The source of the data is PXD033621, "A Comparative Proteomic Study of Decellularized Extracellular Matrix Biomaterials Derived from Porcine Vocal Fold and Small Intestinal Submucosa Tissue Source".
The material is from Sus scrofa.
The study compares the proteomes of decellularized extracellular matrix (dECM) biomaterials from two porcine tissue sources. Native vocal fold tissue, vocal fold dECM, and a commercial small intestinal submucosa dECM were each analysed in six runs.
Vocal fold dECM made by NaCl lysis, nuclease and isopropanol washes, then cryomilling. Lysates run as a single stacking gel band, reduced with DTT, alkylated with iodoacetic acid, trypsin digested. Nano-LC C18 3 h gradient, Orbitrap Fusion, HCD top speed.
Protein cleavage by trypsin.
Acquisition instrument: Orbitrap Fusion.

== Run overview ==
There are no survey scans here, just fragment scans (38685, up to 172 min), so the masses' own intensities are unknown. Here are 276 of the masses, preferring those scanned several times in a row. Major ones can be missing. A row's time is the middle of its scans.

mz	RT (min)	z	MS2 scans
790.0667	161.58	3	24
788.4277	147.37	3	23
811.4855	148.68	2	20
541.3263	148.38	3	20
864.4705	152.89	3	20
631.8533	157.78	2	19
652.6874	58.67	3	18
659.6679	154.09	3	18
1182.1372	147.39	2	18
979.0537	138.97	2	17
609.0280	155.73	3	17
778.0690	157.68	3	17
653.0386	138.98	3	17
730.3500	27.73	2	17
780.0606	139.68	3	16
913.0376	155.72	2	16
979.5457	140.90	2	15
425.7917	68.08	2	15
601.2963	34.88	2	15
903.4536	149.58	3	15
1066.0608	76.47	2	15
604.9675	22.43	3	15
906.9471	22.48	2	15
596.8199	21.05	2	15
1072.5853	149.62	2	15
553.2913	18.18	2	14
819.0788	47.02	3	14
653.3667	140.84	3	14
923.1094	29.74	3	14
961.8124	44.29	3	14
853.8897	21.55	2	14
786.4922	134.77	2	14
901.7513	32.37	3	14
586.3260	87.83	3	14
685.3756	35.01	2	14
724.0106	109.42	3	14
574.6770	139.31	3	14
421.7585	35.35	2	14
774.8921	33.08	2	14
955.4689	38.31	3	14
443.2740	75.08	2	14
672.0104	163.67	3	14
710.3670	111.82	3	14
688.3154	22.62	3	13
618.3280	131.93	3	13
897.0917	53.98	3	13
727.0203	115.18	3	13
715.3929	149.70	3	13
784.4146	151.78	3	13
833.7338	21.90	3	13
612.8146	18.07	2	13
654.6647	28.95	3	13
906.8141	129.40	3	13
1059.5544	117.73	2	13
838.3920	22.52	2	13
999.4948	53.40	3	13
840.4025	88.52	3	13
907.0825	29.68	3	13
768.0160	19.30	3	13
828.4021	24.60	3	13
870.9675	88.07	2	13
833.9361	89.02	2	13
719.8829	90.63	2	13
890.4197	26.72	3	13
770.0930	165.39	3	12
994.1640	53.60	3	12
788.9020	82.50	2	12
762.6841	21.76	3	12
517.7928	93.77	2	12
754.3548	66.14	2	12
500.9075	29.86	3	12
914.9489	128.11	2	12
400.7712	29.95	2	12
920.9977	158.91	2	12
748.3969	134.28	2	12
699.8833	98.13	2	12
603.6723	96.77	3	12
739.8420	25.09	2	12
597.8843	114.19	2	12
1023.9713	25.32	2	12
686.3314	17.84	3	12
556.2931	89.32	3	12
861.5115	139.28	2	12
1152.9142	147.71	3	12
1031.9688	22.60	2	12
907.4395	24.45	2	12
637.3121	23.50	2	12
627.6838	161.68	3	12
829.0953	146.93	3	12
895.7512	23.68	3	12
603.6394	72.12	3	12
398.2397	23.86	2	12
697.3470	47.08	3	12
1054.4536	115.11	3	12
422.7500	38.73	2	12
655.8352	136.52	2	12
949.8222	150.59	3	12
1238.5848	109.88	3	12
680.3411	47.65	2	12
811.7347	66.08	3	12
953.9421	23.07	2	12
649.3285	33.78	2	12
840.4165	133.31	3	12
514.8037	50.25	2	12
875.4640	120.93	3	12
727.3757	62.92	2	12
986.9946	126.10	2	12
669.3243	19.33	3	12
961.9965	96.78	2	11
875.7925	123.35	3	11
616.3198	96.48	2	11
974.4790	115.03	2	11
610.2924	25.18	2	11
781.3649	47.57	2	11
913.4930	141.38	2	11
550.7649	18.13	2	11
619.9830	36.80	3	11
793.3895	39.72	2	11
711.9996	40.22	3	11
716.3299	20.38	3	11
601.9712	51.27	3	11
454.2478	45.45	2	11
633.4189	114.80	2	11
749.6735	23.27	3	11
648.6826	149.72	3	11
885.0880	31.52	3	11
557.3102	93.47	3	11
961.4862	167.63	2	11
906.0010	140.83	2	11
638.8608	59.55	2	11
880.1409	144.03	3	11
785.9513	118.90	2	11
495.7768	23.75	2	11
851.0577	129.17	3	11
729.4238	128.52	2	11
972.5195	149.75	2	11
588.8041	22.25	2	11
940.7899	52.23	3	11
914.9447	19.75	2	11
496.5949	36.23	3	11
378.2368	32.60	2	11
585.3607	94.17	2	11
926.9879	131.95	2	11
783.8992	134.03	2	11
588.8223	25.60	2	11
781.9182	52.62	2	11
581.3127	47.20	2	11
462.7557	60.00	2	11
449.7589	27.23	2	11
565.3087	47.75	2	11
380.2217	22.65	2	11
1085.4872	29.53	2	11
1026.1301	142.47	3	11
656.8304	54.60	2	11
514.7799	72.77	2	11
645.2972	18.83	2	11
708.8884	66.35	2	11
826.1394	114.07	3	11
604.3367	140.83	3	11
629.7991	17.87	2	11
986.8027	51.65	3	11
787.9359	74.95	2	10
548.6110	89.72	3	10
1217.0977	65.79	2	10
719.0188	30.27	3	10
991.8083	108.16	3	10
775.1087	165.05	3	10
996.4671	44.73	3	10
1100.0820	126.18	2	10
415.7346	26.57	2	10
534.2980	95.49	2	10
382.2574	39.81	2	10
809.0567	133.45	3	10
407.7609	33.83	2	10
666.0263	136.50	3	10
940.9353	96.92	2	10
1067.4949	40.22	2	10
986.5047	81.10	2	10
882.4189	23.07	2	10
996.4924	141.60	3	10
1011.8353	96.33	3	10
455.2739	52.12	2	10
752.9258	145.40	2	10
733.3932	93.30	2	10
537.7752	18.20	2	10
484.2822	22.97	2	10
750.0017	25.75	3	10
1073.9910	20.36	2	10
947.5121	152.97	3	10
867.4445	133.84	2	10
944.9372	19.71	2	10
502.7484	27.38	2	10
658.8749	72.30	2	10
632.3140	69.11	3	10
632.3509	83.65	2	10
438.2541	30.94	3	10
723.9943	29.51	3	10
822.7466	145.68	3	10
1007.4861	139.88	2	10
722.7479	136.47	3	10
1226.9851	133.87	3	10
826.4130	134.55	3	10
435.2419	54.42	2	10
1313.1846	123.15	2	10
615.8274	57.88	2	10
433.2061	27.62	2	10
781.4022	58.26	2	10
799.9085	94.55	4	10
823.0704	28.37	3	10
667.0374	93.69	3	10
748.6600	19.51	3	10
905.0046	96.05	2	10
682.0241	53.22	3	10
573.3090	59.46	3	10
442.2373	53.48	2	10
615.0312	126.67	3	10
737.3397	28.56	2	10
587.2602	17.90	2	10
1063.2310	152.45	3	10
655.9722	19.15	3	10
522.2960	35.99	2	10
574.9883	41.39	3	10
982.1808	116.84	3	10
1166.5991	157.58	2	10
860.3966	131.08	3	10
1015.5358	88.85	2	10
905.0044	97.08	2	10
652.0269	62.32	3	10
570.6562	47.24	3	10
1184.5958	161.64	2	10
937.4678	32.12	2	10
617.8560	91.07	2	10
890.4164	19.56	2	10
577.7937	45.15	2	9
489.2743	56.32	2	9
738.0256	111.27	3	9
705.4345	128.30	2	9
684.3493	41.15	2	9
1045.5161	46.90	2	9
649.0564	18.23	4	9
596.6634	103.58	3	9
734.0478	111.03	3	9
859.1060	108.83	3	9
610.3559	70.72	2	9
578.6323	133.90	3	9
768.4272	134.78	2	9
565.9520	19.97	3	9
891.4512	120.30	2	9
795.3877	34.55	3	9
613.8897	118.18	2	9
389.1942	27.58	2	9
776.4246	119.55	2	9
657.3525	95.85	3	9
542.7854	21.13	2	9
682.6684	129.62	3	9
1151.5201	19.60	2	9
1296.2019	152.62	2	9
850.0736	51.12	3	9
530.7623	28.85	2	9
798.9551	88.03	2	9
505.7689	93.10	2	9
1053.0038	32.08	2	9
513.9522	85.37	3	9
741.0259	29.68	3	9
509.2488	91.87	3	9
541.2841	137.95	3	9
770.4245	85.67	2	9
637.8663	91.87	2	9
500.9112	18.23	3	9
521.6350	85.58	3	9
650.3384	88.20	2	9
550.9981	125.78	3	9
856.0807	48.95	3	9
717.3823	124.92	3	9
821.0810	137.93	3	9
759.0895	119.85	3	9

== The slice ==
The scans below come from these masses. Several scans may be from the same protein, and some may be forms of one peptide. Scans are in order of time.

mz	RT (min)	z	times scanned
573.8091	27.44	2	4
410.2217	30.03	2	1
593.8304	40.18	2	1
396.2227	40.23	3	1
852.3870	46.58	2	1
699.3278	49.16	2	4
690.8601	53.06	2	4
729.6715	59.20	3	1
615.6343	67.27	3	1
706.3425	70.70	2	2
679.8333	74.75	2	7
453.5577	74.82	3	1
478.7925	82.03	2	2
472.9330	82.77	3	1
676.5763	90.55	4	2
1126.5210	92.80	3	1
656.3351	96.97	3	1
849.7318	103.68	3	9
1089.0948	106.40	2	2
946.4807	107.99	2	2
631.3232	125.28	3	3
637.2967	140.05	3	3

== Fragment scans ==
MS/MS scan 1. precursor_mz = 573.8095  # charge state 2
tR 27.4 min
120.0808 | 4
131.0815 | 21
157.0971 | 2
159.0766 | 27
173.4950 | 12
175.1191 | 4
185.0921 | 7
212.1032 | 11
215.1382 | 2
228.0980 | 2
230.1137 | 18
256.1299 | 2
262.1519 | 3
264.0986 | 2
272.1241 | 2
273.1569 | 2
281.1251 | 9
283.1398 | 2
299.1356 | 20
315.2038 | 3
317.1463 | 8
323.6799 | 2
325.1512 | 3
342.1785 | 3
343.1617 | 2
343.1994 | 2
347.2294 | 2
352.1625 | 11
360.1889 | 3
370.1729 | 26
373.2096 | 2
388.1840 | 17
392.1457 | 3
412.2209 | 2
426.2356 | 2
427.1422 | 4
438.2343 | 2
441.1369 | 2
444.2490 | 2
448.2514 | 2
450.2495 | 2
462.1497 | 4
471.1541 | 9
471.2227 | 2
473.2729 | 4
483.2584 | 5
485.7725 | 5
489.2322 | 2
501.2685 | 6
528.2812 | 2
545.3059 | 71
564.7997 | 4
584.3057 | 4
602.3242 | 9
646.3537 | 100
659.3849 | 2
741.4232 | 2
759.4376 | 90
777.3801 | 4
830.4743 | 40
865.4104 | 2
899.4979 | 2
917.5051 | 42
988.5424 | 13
Best hit: SAASAITPSVSR, 99%
Marked peaks: a2 (131.08) | internal-PS-CO (157.10) | b2 (159.08) | y1 (175.12) | internal-PS (185.09) | b3-H2O (212.10) | internal-IT (215.14) | b3 (230.11) | y2 (262.15) | b4-H2O (299.14) | b4 (317.15) | y6²⁺ (323.68) | internal-ASAI (343.20) | a5 (360.19) | b5-H2O (370.17) | internal-SAIT (373.21) | b5 (388.18) | y4 (448.25) | y9-H2O²⁺ (450.25) | a6 (473.27) | b6-H2O (483.26) | y10-H2O²⁺ (485.77) | b6 (501.27) | y5-NH3 (528.28) | y5 (545.31) | parent-H2O²⁺ (564.80) | b7-H2O (584.31) | y6 (646.35) | y7-H2O (741.42) | y7 (759.44) | y8 (830.47) | y9-H2O (899.50) | y9 (917.51) | y10 (988.54)

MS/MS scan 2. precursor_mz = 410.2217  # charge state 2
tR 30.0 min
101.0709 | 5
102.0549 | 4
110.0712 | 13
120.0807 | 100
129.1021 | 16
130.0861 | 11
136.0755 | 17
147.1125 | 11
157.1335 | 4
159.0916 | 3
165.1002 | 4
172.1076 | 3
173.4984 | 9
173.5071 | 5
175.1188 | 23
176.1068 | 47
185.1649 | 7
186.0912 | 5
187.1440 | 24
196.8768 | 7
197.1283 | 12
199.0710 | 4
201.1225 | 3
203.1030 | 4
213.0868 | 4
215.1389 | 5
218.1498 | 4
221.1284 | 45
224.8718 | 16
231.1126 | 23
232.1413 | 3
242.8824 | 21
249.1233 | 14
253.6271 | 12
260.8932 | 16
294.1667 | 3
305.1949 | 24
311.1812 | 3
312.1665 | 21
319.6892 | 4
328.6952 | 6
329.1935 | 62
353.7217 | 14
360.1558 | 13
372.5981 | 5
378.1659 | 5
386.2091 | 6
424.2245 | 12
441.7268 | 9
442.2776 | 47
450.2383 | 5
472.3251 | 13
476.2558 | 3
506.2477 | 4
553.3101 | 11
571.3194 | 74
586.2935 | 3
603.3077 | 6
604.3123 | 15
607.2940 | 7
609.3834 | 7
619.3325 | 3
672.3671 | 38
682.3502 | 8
Best hit: FTELPGR, 99%
Marked peaks: imm. E (102.05) | imm. F (120.08) | y1 (175.12) | a2 (221.13) | b2-H2O (231.11) | y2 (232.14) | b2 (249.12) | y3-H2O (311.18) | y3-NH3 (312.17) | y3 (329.19) | b3-H2O (360.16) | b3 (378.17) | y4 (442.28) | y5-H2O (553.31) | y5 (571.32) | y6 (672.37)

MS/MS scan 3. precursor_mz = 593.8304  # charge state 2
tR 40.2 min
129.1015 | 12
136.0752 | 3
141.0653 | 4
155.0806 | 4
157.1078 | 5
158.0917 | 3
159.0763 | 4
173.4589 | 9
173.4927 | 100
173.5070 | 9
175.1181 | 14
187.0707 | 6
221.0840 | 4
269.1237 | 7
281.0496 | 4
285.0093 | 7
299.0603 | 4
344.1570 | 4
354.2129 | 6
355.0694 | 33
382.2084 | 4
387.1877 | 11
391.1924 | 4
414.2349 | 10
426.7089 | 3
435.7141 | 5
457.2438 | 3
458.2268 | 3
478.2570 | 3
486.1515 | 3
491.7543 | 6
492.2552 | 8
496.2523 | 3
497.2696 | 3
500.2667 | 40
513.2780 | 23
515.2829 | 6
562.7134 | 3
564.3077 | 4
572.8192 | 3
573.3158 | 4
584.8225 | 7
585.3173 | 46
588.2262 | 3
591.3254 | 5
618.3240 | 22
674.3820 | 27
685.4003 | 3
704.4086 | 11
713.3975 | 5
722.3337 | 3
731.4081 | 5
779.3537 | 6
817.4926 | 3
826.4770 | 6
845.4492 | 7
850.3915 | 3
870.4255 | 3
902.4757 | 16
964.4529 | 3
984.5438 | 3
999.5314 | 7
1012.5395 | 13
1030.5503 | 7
Best hit: RQLDSILGER, 99%
Marked peaks: y1-H2O (157.11) | y1-NH3 (158.09) | y1 (175.12) | y3-NH3 (344.16) | y4-NH3 (457.24) | b4-NH3 (496.25) | b4 (513.28) | parent-H2O²⁺ (584.82) | parent-NH3²⁺ (585.32) | y6 (674.38) | a6 (685.40) | b6 (713.40) | b7 (826.48) | a9 (984.54) | b9 (1012.54) | y9 (1030.55)

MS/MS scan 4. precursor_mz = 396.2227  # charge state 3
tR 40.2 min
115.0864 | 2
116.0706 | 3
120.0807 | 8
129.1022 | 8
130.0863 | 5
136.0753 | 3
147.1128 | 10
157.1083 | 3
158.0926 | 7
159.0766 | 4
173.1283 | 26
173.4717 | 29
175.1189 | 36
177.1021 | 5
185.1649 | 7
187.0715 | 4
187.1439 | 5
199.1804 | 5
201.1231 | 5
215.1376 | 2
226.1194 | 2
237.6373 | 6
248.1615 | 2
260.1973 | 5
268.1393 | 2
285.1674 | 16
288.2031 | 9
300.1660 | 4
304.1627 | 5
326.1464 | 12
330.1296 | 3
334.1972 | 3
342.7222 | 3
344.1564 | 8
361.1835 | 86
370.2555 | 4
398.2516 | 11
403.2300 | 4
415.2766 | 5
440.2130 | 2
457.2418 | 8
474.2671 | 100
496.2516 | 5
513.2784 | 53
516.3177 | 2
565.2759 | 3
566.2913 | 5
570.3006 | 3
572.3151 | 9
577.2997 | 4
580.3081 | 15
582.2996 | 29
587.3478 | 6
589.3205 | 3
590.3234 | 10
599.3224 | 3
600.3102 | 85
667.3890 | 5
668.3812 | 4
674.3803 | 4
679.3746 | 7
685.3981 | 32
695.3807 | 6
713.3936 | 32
Same neutral mass as scan 3, at another charge and at about the same time. The peaks in common include scan 3's b4, b6, y1 and y6.
Best hit: RQLDSILGER, 99%
Marked peaks: y1-H2O (157.11) | y1-NH3 (158.09) | internal-GE-CO (159.08) | internal-SI-CO (173.13) | y1 (175.12) | internal-GE (187.07) | internal-SI (201.12) | y4²⁺ (237.64) | b2-NH3 (268.14) | b2 (285.17) | y2 (304.16) | y3-NH3 (344.16) | y3 (361.18) | a3 (370.26) | b3 (398.25) | y4-NH3 (457.24) | y4 (474.27) | b4-NH3 (496.25) | b4 (513.28) | a5 (572.32) | b5-H2O (582.30) | y5 (587.35) | b5 (600.31) | y6 (674.38) | a6 (685.40) | b6-H2O (695.38) | b6 (713.39)

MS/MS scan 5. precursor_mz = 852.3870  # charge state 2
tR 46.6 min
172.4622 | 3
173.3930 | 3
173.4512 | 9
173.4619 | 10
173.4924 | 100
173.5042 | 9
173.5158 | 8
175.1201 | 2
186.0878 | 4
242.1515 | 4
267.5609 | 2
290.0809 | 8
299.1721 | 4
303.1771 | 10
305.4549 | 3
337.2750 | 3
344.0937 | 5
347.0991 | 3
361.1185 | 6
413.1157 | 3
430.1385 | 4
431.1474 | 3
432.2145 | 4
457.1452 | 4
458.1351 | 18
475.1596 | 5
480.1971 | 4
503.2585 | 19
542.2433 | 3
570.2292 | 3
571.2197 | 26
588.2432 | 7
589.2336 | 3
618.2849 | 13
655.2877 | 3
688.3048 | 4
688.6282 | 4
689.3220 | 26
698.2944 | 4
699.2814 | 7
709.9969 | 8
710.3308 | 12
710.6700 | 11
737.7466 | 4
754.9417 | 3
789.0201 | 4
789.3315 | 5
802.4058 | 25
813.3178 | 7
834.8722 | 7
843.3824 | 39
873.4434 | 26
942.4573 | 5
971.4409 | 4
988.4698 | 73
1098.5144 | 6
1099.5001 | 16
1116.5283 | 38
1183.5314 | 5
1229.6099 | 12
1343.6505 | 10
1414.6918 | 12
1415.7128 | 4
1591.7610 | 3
Best hit: QC(+58.01)ANLQN(+0.98)AIADAEQR, 99%
Marked peaks: y1 (175.12) | internal-AN (186.09) | internal-LQ (242.15) | b2 (290.08) | internal-ANL (299.17) | y2 (303.18) | b3-NH3 (344.09) | internal-C(+58.01)AN (347.10) | b3 (361.12) | y3 (432.21) | b4-H2O (457.15) | b4-NH3 (458.14) | b4 (475.16) | y4 (503.26) | b5-H2O (570.23) | b5-NH3 (571.22) | b5 (588.24) | y5 (618.28) | y6 (689.32) | b6-H2O (698.29) | b6-NH3 (699.28) | y7 (802.41) | b7-H2O (813.32) | parent-H2O²⁺ (843.38) | y8 (873.44) | y9-NH3 (971.44) | y9 (988.47) | y10-H2O (1098.51) | y10-NH3 (1099.50) | y10 (1116.53) | y11 (1229.61) | y12 (1343.65) | y13 (1414.69)

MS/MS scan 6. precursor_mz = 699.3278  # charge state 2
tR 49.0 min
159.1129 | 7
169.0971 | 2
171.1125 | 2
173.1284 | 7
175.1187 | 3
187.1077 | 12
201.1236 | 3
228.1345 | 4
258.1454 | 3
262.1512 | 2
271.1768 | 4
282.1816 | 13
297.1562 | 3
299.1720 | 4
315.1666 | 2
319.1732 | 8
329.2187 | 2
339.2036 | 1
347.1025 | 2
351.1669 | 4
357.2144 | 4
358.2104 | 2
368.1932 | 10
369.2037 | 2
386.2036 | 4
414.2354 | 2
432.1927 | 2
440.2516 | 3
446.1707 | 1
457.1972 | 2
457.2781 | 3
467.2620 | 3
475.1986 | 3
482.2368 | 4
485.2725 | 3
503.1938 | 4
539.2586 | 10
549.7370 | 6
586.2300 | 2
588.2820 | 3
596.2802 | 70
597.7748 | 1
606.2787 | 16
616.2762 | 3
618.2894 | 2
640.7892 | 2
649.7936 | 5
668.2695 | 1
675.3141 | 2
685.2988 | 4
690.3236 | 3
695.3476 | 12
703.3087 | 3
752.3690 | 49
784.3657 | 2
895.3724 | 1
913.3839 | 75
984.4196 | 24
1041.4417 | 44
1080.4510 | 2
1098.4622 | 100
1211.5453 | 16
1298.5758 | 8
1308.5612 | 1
Best hit: VSLGGAC(+58.01)GVGGYGSR, 99%
Marked peaks: a2 (159.11) | b2-H2O (169.10) | internal-LG (171.11) | internal-SL-CO (173.13) | y1 (175.12) | b2 (187.11) | internal-SL (201.12) | internal-LGG (228.13) | internal-SLG (258.15) | y2 (262.15) | b3-H2O (282.18) | internal-LGGA (299.17) | internal-SLGG (315.17) | y3 (319.17) | a4 (329.22) | b4-H2O (339.20) | internal-GGAC(+58.01) (347.10) | b4 (357.21) | b5 (414.24) | y9²⁺ (457.20) | a6 (457.28) | b6-H2O (467.26) | y4 (482.24) | b6 (485.27) | y5 (539.26) | y12²⁺ (549.74) | y6 (596.28) | y13²⁺ (606.28) | y14-H2O²⁺ (640.79) | y14²⁺ (649.79) | a8 (675.31) | b8-H2O (685.30) | parent-H2O²⁺ (690.32) | y7 (695.35) | b8 (703.31) | y8 (752.37) | b9-H2O (784.37) | y9-H2O (895.37) | y9 (913.38) | y10 (984.42) | y11 (1041.44) | y12-H2O (1080.45) | y12 (1098.46) | y13 (1211.55) | y14 (1298.58)

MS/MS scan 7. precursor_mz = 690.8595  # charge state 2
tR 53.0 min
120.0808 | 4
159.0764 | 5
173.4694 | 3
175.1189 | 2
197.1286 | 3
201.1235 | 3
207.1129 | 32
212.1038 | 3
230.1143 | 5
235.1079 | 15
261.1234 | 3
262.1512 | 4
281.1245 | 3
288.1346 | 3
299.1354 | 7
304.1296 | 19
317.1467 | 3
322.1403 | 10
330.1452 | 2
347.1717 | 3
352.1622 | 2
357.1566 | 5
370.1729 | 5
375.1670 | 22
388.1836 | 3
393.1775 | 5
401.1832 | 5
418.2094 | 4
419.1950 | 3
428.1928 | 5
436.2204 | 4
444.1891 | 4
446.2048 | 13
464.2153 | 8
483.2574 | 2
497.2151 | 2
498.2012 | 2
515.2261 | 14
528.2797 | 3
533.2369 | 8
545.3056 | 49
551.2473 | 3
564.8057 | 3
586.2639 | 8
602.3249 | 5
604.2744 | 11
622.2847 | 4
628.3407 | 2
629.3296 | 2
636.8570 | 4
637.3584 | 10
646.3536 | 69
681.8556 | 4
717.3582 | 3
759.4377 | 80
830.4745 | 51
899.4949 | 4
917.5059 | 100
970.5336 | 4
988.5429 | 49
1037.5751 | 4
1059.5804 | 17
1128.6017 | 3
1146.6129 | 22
Relative to scan 1, the neutral mass is about 234.10 Da heavier. Shared peaks include scan 1's y1, y2, y5, y6, y7, y8, y9 and y10. Moved by the same mass: scan 1's b2 to 393.18 (b4 here), b3 to 464.22 (b5 here), b4 to 551.25 (b6 here), b5 to 622.28 (b7 here).
Best hit: SFSAASAITPSVSR, 99%
Marked peaks: imm. F (120.08) | internal-SA (159.08) | y1 (175.12) | a2 (207.11) | internal-SAA-H2O (212.10) | internal-SAA (230.11) | b2 (235.11) | y2 (262.15) | b3-H2O (304.13) | internal-SAAS (317.15) | b3 (322.14) | b4-H2O (375.17) | b4 (393.18) | a5 (436.22) | b5-H2O (446.20) | b5 (464.22) | y5-NH3 (528.28) | b6-H2O (533.24) | y5 (545.31) | b6 (551.25) | y12-H2O²⁺ (564.81) | b7-H2O (604.27) | b7 (622.28) | y6-H2O (628.34) | y6-NH3 (629.33) | y6 (646.35) | parent-H2O²⁺ (681.86) | b8-H2O (717.36) | y7 (759.44) | y8 (830.47) | y9-H2O (899.49) | y9 (917.51) | y10-H2O (970.53) | y10 (988.54) | y11 (1059.58) | y12-H2O (1128.60) | y12 (1146.61)

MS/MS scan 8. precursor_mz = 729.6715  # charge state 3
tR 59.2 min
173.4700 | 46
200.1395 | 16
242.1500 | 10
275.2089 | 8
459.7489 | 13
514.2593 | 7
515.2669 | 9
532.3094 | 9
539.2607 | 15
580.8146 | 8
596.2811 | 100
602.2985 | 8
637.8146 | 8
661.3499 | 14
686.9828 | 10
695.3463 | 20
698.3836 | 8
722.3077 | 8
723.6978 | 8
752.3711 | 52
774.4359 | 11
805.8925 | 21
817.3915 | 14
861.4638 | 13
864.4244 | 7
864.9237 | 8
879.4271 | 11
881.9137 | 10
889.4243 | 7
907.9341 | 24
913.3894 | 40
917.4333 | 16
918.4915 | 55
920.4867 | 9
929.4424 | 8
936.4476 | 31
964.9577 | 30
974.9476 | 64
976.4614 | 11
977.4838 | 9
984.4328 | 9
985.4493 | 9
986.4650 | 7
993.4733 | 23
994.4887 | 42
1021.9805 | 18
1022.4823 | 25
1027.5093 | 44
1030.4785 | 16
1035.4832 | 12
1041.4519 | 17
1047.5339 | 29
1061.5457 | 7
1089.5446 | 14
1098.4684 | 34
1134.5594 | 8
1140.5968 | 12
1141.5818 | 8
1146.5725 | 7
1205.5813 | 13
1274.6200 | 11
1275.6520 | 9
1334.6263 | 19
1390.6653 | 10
Against scan 6, this peptide measures about 789.35 Da heavier. Shared peaks include that scan's y5, y6, y7, y8, y9, y10, y11 and y12. Moved by the same mass: that scan's b2 to 976.46 (b12 here), b4 to 1146.57 (b14 here), b6 to 1274.62 (b16 here).
Best hit: SGGGGGGFGRVSLGGAC(+58.01)GVGGYGSR, 99%
Marked peaks: y5 (539.26) | y6 (596.28) | b15²⁺ (602.30) | b16²⁺ (637.81) | y7 (695.35) | y8 (752.37) | y17²⁺ (805.89) | y18²⁺ (879.43) | b11 (889.42) | y19²⁺ (907.93) | y9 (913.39) | y20²⁺ (936.45) | y21²⁺ (964.96) | b12 (976.46) | y10 (984.43) | y22²⁺ (993.47) | y23²⁺ (1021.98) | y23²⁺ isotope (1022.48) | y11 (1041.45) | a13 (1061.55) | b13 (1089.54) | y12 (1098.47) | b14 (1146.57) | b16 (1274.62)

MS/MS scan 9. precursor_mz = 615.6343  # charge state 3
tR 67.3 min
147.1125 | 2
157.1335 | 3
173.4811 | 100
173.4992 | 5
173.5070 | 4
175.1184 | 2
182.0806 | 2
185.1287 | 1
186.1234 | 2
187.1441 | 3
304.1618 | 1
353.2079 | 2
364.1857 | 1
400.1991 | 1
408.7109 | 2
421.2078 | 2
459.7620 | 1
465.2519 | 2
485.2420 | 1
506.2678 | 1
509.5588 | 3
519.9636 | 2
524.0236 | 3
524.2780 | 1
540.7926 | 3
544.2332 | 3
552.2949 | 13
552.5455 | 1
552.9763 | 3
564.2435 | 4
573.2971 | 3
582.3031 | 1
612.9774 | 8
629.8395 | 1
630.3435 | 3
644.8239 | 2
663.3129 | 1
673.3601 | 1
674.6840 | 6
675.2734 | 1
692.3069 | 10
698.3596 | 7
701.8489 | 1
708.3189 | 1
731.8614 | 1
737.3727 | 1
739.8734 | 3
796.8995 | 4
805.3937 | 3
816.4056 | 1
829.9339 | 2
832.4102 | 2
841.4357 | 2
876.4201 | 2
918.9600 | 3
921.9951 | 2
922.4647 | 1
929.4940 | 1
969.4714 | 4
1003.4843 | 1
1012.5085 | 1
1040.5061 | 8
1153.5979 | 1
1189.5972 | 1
Best hit: YVHPLTEEAIQEMER, 99%
Marked peaks: y1 (175.12) | y2 (304.16) | b3 (400.20) | b8²⁺ (485.24) | y4 (564.24) | y5-NH3 (675.27) | y5 (692.31) | y6 (805.39) | y14-H2O²⁺ (832.41) | y7 (876.42) | b8 (969.47) | a9 (1012.51) | b9 (1040.51) | b10 (1153.60)

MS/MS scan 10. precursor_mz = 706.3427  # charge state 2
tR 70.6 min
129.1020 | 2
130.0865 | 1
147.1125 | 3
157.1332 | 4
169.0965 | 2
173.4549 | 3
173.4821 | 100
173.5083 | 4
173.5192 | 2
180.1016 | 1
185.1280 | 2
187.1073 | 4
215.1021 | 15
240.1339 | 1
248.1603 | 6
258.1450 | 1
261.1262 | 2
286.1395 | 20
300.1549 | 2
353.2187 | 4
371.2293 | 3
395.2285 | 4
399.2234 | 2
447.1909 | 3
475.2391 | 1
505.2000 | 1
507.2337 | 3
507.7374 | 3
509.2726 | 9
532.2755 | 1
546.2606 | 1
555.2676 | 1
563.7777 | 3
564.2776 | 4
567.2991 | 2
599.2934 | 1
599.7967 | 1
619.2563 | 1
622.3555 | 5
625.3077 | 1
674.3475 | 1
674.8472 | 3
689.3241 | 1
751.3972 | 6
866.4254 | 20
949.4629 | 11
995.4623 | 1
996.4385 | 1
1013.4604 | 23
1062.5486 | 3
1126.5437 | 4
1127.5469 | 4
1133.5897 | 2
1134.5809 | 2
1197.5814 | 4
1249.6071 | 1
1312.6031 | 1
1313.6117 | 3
Best hit: VDALM(+15.99)DEINFTK, 99%
Marked peaks: y1-H2O (129.10) | y1-NH3 (130.09) | y1 (147.11) | internal-AL-CO (157.13) | internal-AL (185.13) | a2 (187.11) | b2 (215.10) | y2 (248.16) | a3 (258.15) | internal-LM(+15.99) (261.13) | b3 (286.14) | internal-DAL (300.15) | a4 (371.23) | y3 (395.23) | b4 (399.22) | internal-DALM(+15.99) (447.19) | y8²⁺ (507.23) | y8²⁺ isotope (507.74) | y4 (509.27) | b5 (546.26) | y9-NH3²⁺ (555.27) | y9²⁺ (563.78) | y9²⁺ isotope (564.28) | y10-CH4SO²⁺ (567.30) | y10²⁺ (599.29) | y10²⁺ isotope (599.80) | y5 (622.36) | parent-CH4SO²⁺ (674.35) | y6 (751.40) | y7 (866.43) | y8-CH4SO (949.46) | y8-NH3 (996.44) | y8 (1013.46) | y9-CH4SO (1062.55) | y9 (1126.54) | y9 isotope (1127.55) | y10-CH4SO (1133.59) | y10 (1197.58) | y11 (1312.60)

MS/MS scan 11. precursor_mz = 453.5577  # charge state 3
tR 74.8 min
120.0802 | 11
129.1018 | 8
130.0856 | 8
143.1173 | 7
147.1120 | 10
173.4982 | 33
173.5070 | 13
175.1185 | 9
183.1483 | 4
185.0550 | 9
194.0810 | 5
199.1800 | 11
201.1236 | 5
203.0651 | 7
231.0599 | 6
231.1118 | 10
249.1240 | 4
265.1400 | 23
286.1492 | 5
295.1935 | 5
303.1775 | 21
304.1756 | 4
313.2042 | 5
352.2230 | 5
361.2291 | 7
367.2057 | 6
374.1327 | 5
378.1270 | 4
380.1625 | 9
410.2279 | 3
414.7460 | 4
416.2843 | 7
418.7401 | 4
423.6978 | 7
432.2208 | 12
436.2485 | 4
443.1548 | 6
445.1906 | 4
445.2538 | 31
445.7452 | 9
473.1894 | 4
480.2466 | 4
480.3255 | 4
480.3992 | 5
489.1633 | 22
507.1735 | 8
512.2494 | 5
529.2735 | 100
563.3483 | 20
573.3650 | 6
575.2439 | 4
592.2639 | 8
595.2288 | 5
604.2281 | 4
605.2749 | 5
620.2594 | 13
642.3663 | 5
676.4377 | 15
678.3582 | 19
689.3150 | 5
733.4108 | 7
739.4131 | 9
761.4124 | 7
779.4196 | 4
Best hit: EFDDLPLPEQR, 99%
Marked peaks: imm. F (120.08) | y1 (175.12) | a2 (249.12) | y4²⁺ (265.14) | y2-NH3 (286.15) | y2 (303.18) | b3-H2O (374.13) | internal-FDD (378.13) | y3 (432.22) | b4-H2O (489.16) | b4 (507.17) | y4-NH3 (512.25) | y4 (529.27) | a5 (592.26) | b5 (620.26) | y5 (642.37) | y6 (739.41)

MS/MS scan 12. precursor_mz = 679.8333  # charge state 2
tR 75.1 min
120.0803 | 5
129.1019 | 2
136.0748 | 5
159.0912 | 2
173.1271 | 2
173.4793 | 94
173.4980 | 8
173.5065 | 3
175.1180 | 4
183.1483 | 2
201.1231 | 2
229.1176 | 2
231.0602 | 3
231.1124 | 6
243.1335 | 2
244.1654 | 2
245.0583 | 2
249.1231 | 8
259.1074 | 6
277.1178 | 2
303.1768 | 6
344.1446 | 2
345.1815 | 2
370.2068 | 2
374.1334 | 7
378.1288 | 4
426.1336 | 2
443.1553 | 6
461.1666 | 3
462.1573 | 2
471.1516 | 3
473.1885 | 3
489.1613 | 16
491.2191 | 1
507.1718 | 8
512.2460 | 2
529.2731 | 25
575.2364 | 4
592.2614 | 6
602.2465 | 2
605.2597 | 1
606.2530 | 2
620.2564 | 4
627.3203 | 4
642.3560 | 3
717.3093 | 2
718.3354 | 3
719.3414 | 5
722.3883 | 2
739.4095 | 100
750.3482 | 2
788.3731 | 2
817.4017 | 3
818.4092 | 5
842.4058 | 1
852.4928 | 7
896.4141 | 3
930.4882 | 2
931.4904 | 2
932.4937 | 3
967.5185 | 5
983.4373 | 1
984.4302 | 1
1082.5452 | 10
Same neutral mass as scan 11, in a different charge state and at about the same time. Shared peaks include scan 11's b4, b5, y1, y2, y4, y5 and y6.
Best hit: EFDDLPLPEQR, 99%
Marked peaks: imm. F (120.08) | y1 (175.12) | internal-DL-CO (201.12) | internal-DL (229.12) | internal-DD (231.06) | a2 (249.12) | b2-H2O (259.11) | b2 (277.12) | y2 (303.18) | internal-DDL (344.14) | y6²⁺ (370.21) | b3-H2O (374.13) | internal-FDD (378.13) | b4-H2O (489.16) | b4 (507.17) | y4-NH3 (512.25) | y4 (529.27) | a5 (592.26) | b5-H2O (602.25) | b5 (620.26) | y5 (642.36) | b6 (717.31) | y6-NH3 (722.39) | y6 (739.41) | y7 (852.49) | y8 (967.52) | y9 (1082.55)
Likely interfering peptide: C(+58.01)TYLVLDEADR (2+, m/z 678.31): b3 (426.13) | y6 (718.34) | y7 (817.40) | y8 (930.49)

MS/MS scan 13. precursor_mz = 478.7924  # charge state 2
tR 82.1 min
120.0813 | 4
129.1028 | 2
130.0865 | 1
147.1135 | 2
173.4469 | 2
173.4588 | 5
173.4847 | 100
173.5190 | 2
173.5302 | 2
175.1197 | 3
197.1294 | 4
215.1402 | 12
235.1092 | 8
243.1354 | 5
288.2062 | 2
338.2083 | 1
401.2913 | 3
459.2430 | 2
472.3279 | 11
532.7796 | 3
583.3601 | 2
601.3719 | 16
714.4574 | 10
Best hit: EIIEALLR, 99%
Marked peaks: y1 (175.12) | a2 (215.14) | b2 (243.14) | y2 (288.21) | b3-H2O (338.21) | y3 (401.29) | y4 (472.33) | y5-H2O (583.36) | y5 (601.37) | y6 (714.46)

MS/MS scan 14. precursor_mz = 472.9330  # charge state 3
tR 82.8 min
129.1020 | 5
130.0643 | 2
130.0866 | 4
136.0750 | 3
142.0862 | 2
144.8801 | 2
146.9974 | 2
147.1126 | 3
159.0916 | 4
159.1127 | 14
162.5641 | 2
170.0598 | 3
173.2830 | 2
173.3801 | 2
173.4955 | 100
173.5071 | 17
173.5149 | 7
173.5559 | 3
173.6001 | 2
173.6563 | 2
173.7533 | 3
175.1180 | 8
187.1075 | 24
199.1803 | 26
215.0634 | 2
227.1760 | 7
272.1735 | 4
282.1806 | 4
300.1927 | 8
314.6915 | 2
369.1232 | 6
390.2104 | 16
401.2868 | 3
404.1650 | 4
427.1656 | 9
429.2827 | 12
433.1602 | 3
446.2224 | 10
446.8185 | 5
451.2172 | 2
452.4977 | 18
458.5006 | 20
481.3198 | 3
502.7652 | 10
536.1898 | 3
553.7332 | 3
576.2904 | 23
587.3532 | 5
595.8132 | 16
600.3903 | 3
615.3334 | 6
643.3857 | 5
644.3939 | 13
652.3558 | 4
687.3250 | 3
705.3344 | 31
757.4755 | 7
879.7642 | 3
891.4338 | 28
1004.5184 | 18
Best hit: ILSVIK(+58.01)EWGTGR, 75%; or none of these, 25%
Marked peaks: imm. W (159.09) | y1 (175.12) | a2 (199.18) | b2 (227.18) | internal-LSV-H2O (282.18) | internal-LSV (300.19) | y4 (390.21) | y7²⁺ (446.22) | y8²⁺ (502.77) | y5 (576.29) | y10²⁺ (595.81) | y11²⁺ (652.36) | y6-H2O (687.33) | y6 (705.33) | y7 (891.43) | y8 (1004.52)

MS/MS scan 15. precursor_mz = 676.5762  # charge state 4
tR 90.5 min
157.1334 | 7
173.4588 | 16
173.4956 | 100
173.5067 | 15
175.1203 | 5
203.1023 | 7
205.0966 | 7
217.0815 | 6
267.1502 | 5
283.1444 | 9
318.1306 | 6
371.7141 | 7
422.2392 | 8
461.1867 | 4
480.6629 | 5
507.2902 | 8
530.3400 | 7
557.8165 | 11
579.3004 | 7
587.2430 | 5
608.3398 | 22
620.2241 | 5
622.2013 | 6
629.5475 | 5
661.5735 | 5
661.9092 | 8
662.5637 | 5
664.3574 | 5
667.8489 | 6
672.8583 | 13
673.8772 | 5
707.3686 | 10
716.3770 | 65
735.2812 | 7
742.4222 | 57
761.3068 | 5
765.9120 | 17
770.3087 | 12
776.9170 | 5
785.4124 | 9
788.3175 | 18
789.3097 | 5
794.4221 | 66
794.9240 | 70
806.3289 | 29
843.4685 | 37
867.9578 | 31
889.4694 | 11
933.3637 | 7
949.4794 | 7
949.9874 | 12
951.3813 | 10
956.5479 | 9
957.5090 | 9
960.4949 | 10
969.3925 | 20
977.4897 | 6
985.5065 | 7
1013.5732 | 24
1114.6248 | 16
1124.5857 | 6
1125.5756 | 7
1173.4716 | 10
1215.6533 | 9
Best hit: TTEEC(+58.01)LAYFGVSETTGLTPDQVKR, 99%
Marked peaks: y1 (175.12) | b2 (203.10) | internal-FG (205.10) | internal-SE (217.08) | internal-SET (318.13) | y6²⁺ (371.71) | y7²⁺ (422.24) | b4 (461.19) | y9²⁺ (507.29) | y4 (530.34) | y10²⁺ (557.82) | y11²⁺ (608.34) | b5 (622.20) | y12-NH3²⁺ (664.36) | y12²⁺ (672.86) | y13-H2O²⁺ (707.37) | y13²⁺ (716.38) | b6 (735.28) | y6 (742.42) | y14²⁺ (765.91) | y15-H2O²⁺ (785.41) | b7-H2O (788.32) | y15²⁺ (794.42) | y15²⁺ isotope (794.92) | b7 (806.33) | y7 (843.47) | y16²⁺ (867.96) | y17²⁺ (949.48) | y17²⁺ isotope (949.99) | b8-H2O (951.38) | y8 (956.55) | b8 (969.39) | y9 (1013.57) | y10 (1114.62) | b10 (1173.47) | y11 (1215.65)

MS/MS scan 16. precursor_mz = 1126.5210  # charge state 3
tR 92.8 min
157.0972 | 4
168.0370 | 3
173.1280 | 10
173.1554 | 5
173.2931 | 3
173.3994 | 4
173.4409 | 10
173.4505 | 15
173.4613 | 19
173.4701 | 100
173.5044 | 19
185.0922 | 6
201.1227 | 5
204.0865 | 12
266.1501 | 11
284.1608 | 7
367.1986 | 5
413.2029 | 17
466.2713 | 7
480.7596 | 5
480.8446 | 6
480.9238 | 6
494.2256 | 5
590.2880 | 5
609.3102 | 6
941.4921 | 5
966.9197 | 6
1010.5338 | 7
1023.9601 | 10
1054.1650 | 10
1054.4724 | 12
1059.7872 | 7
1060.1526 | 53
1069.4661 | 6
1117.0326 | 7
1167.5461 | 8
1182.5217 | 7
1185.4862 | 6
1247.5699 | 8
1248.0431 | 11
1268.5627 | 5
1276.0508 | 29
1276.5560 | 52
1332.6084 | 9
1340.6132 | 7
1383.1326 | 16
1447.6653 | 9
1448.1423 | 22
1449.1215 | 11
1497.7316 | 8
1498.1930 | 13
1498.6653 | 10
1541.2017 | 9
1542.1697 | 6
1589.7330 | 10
Best hit: SLPSVETLGC(+58.01)TSVIC(+58.01)SDKTGTLTTNQMSVC(+58.01)K, 90%
Marked peaks: a2 (173.13) | b2 (201.12) | b4-H2O (367.20) | b5-H2O (466.27) | y4 (494.23) | y17²⁺ (966.92) | y9 (1069.47) | b24-NH3²⁺ (1247.57) | y23²⁺ (1276.05) | y23²⁺ isotope (1276.56) | y24²⁺ (1332.61) | y12 (1340.61) | y25²⁺ (1383.13)

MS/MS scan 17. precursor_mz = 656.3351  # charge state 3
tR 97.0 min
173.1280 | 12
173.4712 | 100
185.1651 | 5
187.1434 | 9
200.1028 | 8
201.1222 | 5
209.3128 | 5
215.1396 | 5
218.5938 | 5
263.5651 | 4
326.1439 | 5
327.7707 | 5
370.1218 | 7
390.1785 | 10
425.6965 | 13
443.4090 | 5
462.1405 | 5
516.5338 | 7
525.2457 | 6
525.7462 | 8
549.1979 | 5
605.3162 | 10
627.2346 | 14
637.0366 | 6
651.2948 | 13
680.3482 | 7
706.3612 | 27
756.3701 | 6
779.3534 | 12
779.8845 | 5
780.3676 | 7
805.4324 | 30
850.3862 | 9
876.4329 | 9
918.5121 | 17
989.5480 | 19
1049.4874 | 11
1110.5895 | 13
Best hit: C(+58.01)HAPLAQAQALVTSELEK, 99%
Marked peaks: internal-VT-CO (173.13) | internal-AQ (200.10) | internal-VT (201.12) | b6²⁺ (326.14) | b3 (370.12) | b7²⁺ (390.18) | b8²⁺ (425.70) | b10²⁺ (525.25) | y5 (605.32) | b6 (651.29) | y6 (706.36) | b7 (779.35) | y7 (805.43) | b8 (850.39) | y8 (918.51) | y9 (989.55) | b10 (1049.49)

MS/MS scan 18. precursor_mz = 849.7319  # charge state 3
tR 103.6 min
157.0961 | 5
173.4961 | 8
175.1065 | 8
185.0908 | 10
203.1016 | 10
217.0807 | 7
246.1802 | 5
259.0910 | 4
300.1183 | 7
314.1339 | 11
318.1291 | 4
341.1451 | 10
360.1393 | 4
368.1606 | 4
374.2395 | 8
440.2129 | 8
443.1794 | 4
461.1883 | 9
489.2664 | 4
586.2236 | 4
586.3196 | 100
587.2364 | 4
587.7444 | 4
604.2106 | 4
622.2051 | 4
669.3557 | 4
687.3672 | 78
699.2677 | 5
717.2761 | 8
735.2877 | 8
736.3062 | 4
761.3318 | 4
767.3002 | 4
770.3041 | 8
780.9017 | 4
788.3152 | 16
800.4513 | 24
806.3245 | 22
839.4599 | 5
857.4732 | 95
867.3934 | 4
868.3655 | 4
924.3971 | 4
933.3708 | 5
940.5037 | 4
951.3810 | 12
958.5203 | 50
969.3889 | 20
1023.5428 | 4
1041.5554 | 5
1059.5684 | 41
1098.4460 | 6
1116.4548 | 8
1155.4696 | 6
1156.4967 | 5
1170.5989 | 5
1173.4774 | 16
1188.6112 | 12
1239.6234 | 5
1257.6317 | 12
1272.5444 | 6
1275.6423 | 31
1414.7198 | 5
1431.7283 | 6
Relative to scan 15, the neutral mass is about 156.10 Da lighter. The peaks in common include that scan's b2, b4, b5, b6, b7, b8 and b10. Moved by the same mass: scan 15's y4 to 374.24 (y3 here), y6 to 586.32 (y5 here), y7 to 687.37 (y6 here), y8 to 800.45 (y7 here), y9 to 857.47 (y8 here).
Best hit: TTEEC(+58.01)LAYFGVSETTGLTPDQVK, 99%
Marked peaks: internal-GV (157.10) | a2 (175.11) | b2-H2O (185.09) | b2 (203.10) | internal-SE (217.08) | y2 (246.18) | internal-EE (259.09) | internal-SET-H2O (300.12) | b3-H2O (314.13) | internal-SET (318.13) | internal-PDQ (341.15) | internal-TEE (360.14) | internal-YFG (368.16) | y3 (374.24) | internal-PDQV (440.21) | b4-H2O (443.18) | b4 (461.19) | y4 (489.27) | y5 (586.32) | b5 (622.21) | y6-H2O (669.36) | y6 (687.37) | b6-H2O (717.28) | b6 (735.29) | y15-H2O²⁺ (780.90) | b7-H2O (788.32) | y7 (800.45) | b7 (806.32) | y8-H2O (839.46) | y8 (857.47) | y9-H2O (940.50) | b8-H2O (951.38) | y9 (958.52) | b8 (969.39) | y10-H2O (1041.56) | y10 (1059.57) | b9-H2O (1098.45) | b9 (1116.45) | b10-H2O (1155.47) | y11-H2O (1170.60) | b10 (1173.48) | y11 (1188.61) | y12-H2O (1257.63) | b11 (1272.54) | y12 (1275.64) | y14 (1431.73)

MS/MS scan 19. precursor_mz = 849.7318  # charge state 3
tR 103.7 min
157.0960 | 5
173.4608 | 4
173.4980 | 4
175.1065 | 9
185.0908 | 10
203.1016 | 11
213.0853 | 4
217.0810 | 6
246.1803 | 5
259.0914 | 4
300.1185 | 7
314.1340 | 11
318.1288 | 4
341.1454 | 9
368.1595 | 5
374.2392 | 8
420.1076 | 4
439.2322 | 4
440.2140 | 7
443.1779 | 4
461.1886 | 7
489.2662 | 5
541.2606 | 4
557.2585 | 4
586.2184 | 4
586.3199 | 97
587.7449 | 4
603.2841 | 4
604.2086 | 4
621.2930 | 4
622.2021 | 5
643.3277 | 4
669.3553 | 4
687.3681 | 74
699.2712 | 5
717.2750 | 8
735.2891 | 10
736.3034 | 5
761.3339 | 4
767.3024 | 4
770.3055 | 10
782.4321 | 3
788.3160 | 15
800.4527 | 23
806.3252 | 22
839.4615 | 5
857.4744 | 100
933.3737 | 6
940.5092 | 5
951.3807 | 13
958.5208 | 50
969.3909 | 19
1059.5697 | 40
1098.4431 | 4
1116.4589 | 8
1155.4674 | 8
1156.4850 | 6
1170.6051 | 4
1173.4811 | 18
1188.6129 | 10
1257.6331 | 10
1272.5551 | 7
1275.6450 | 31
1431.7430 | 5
The same precursor as scan 18 and at about the same time. The peaks in common include scan 18's y6, y7, y8, y9, y10, y11, y12 and y14.
Best hit: TTEEC(+58.01)LAYFGVSETTGLTPDQVK, 99%
Marked peaks: internal-GV (157.10) | a2 (175.11) | b2-H2O (185.09) | b2 (203.10) | internal-PD (213.09) | internal-SE (217.08) | y2 (246.18) | internal-EE (259.09) | internal-SET-H2O (300.12) | b3-H2O (314.13) | internal-SET (318.13) | internal-PDQ (341.15) | internal-YFG (368.16) | y3 (374.24) | internal-EEC(+58.01) (420.11) | internal-PDQV (440.21) | b4-H2O (443.18) | b4 (461.19) | y4 (489.27) | y5 (586.32) | b5 (622.20) | y6-H2O (669.36) | y6 (687.37) | b6-H2O (717.28) | b6 (735.29) | b7-H2O (788.32) | y7 (800.45) | b7 (806.33) | y8-H2O (839.46) | y8 (857.47) | y9-H2O (940.51) | b8-H2O (951.38) | y9 (958.52) | b8 (969.39) | y10 (1059.57) | b9-H2O (1098.44) | b9 (1116.46) | b10-H2O (1155.47) | y11-H2O (1170.61) | b10 (1173.48) | y11 (1188.61) | y12-H2O (1257.63) | b11 (1272.56) | y12 (1275.65) | y14 (1431.74)

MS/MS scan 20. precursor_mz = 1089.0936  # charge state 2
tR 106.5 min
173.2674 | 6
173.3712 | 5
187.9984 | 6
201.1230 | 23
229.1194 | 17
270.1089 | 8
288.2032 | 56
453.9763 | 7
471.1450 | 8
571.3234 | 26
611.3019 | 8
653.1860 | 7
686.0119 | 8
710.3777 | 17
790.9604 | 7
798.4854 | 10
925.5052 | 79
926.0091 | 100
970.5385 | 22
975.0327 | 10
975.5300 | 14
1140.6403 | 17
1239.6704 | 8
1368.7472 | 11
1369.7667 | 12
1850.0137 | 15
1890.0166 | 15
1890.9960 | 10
Best hit: DIVPGDIVEVAVGDKVPADLR, 50%; or DIVPGDIVEVAVGDKVPADIR, 50%
Leucine and isoleucine cannot be told apart here.
Marked peaks for the leading candidate: a2 (201.12) | b2 (229.12) | internal-PGD (270.11) | y2 (288.20) | y5 (571.32) | internal-PGDIVE (611.30) | b7 (710.38) | y15²⁺ (790.96) | y7 (798.49) | y18²⁺ (925.51) | y18²⁺ isotope (926.01) | y9 (970.54) | y19²⁺ (975.03) | y19²⁺ isotope (975.53) | y11 (1140.64) | y13 (1368.75) | y18 (1850.01) | b19 (1890.02)

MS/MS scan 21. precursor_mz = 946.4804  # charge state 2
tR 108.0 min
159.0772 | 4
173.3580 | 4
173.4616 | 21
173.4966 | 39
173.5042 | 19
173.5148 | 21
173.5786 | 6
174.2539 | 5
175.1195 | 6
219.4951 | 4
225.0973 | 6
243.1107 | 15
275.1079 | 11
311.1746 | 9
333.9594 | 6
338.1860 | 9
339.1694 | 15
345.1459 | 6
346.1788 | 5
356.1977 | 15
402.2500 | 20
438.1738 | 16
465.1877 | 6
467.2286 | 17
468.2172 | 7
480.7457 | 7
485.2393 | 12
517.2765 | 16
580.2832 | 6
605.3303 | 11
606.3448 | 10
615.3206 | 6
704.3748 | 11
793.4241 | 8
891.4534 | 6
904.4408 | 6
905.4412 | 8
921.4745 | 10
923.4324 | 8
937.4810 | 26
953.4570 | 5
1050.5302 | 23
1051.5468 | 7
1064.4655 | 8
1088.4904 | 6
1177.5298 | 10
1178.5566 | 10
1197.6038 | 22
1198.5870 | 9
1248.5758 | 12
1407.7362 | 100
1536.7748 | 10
Best hit: QNLEPLFEQYINDLR, 95%
Marked peaks: y1 (175.12) | b2-H2O (225.10) | b2 (243.11) | b3-H2O (338.19) | b3-NH3 (339.17) | b3 (356.20) | b4-H2O (467.23) | b4-NH3 (468.22) | b4 (485.24) | y4 (517.28) | internal-PLFEQ (615.32) | y11²⁺ (704.37) | y6 (793.42) | y7-NH3 (904.44) | y7 (921.47) | parent-H2O²⁺ (937.48) | y8 (1050.53) | y9 (1197.60) | y11 (1407.74) | y12 (1536.77)

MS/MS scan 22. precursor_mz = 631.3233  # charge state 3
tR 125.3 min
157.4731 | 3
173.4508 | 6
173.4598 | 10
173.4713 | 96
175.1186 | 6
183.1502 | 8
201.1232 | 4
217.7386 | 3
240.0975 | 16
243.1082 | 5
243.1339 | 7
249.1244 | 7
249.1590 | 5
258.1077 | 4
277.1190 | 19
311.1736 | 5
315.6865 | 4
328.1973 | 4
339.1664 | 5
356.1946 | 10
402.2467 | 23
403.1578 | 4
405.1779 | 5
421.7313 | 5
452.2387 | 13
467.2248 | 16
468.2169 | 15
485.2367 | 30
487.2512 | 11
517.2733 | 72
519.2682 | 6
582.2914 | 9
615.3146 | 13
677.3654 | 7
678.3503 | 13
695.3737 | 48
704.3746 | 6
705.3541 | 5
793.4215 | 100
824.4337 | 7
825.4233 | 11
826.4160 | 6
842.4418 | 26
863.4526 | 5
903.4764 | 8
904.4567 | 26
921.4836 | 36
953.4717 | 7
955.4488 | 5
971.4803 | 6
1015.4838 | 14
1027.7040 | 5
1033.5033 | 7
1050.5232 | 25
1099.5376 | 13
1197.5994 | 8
Same neutral mass as scan 21, at another charge, but 17 min later. The peaks in common include scan 21's b4, y1, y4, y6, y7, y8, y9 and y11²⁺.
Best hit: QNLEPLFEQYINDLR, 95%
Marked peaks: y1 (175.12) | internal-EQ-H2O (240.10) | b2 (243.11) | internal-LE (243.13) | internal-FE-CO (249.12) | internal-EQ (258.11) | internal-FE (277.12) | y5²⁺ (315.69) | a3 (328.20) | b3-NH3 (339.17) | b3 (356.19) | internal-FEQ (405.18) | y7-H2O²⁺ (452.24) | b4-H2O (467.22) | b4-NH3 (468.22) | b4 (485.24) | y4 (517.27) | b5 (582.29) | internal-PLFEQ (615.31) | b6-H2O (677.37) | b6-NH3 (678.35) | b6 (695.37) | y11²⁺ (704.37) | y6 (793.42) | b7-H2O (824.43) | y13²⁺ (825.42) | b7 (842.44) | y7-H2O (903.48) | y7-NH3 (904.46) | y7 (921.48) | b8-H2O (953.47) | b8 (971.48) | y8-NH3 (1033.50) | y8 (1050.52) | b9 (1099.54) | y9 (1197.60)

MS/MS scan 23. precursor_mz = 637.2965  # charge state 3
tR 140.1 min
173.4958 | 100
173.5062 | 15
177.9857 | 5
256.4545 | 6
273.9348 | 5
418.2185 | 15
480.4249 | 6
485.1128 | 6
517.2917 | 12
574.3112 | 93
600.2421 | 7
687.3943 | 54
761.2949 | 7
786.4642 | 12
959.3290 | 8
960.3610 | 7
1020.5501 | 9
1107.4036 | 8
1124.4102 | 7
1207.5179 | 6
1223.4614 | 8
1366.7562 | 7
Best hit: GANEC(+58.01)DIESFVLGVWGR, 90%
Marked peaks: y3 (418.22) | y4 (517.29) | y5 (574.31) | y6 (687.39) | y7 (786.46) | b9-H2O (959.33) | y9 (1020.55) | b10-NH3 (1107.40) | b10 (1124.41)

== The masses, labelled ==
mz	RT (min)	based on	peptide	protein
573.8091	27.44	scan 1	SAASAITPSVSR	Keratin, type II cytoskeletal 5 (A0A4X1WBQ8) (or a close relative)
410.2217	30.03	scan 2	FTELPGR	NADH dehydrogenase [ubiquinone] 1 alpha subcomplex subunit 10, mitochondrial (A0A8D0R3W6)
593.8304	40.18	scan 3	RQLDSILGER	Keratin, type II cytoskeletal 5 (A0A4X1WBQ8) (or a close relative)
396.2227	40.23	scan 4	RQLDSILGER	Keratin, type II cytoskeletal 5 (A0A4X1WBQ8) (or a close relative)
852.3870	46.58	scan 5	QC(+58.01)ANLQN(+0.98)AIADAEQR	Keratin, type II cytoskeletal 5 (A0A4X1WBQ8) (or a close relative)
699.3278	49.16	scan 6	VSLGGAC(+58.01)GVGGYGSR	Keratin, type II cytoskeletal 5 (A0A4X1WBQ8) (or a close relative)
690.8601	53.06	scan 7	SFSAASAITPSVSR	Keratin, type II cytoskeletal 5 (A0A4X1WBQ8) (or a close relative)
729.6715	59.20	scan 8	SGGGGGGFGRVSLGGAC(+58.01)GVGGYGSR	Keratin, type II cytoskeletal 5 (A0A4X1WBQ8) (or a close relative)
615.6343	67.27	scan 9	YVHPLTEEAIQEMER	FECH
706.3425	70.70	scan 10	VDALM(+15.99)DEINFTK	Keratin, type II cytoskeletal 5 (A0A4X1WBQ8) (or a close relative)
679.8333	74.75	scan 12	EFDDLPLPEQR	ATP2A1
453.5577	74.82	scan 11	EFDDLPLPEQR	ATP2A1
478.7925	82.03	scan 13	EIIEALLR	SCARB2
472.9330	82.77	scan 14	ILSVIK(+58.01)EWGTGR (uncertain)	ATP2A1, if the peptide is right
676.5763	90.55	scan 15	TTEEC(+58.01)LAYFGVSETTGLTPDQVKR	ATP2A1
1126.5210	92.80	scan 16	SLPSVETLGC(+58.01)TSVIC(+58.01)SDKTGTLTTNQMSVC(+58.01)K	ATP2A1
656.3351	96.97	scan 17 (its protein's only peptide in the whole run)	C(+58.01)HAPLAQAQALVTSELEK	Protein FAM136A (A0A8D1UHR6) (rests on one peptide)
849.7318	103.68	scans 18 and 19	TTEEC(+58.01)LAYFGVSETTGLTPDQVK	ATP2A1
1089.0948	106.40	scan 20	DIVPGDIVEVAVGDKVPADLR (I or L uncertain)	ATP2A1
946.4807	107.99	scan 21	QNLEPLFEQYINDLR	Keratin, type II cytoskeletal 5 (A0A4X1WBQ8) (or a close relative)
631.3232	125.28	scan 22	QNLEPLFEQYINDLR	Keratin, type II cytoskeletal 5 (A0A4X1WBQ8) (or a close relative)
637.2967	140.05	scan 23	GANEC(+58.01)DIESFVLGVWGR	Tubulointerstitial nephritis antigen-like isoform 1 (A0A480Z722)

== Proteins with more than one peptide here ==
- Scans 1, 3, 4, 5, 6, 7, 8, 10, 21 and 22: 8 peptides of Keratin, type II cytoskeletal 5 (A0A4X1WBQ8). These scans cover residues 16-29, 38-62, 218-242, 298-309 and 411-425 of its 602 residues. 1 of the peptides could also come from a close relative.
- Scans 11, 12, 15, 16, 18, 19 and 20: 5 peptides of Calcium-transporting ATPase (ATP2A1, A0A8D1AY45). These scans cover residues 8-31, 144-164, 335-365 and 656-666 of its 1078 residues. Scan 14 may belong here too.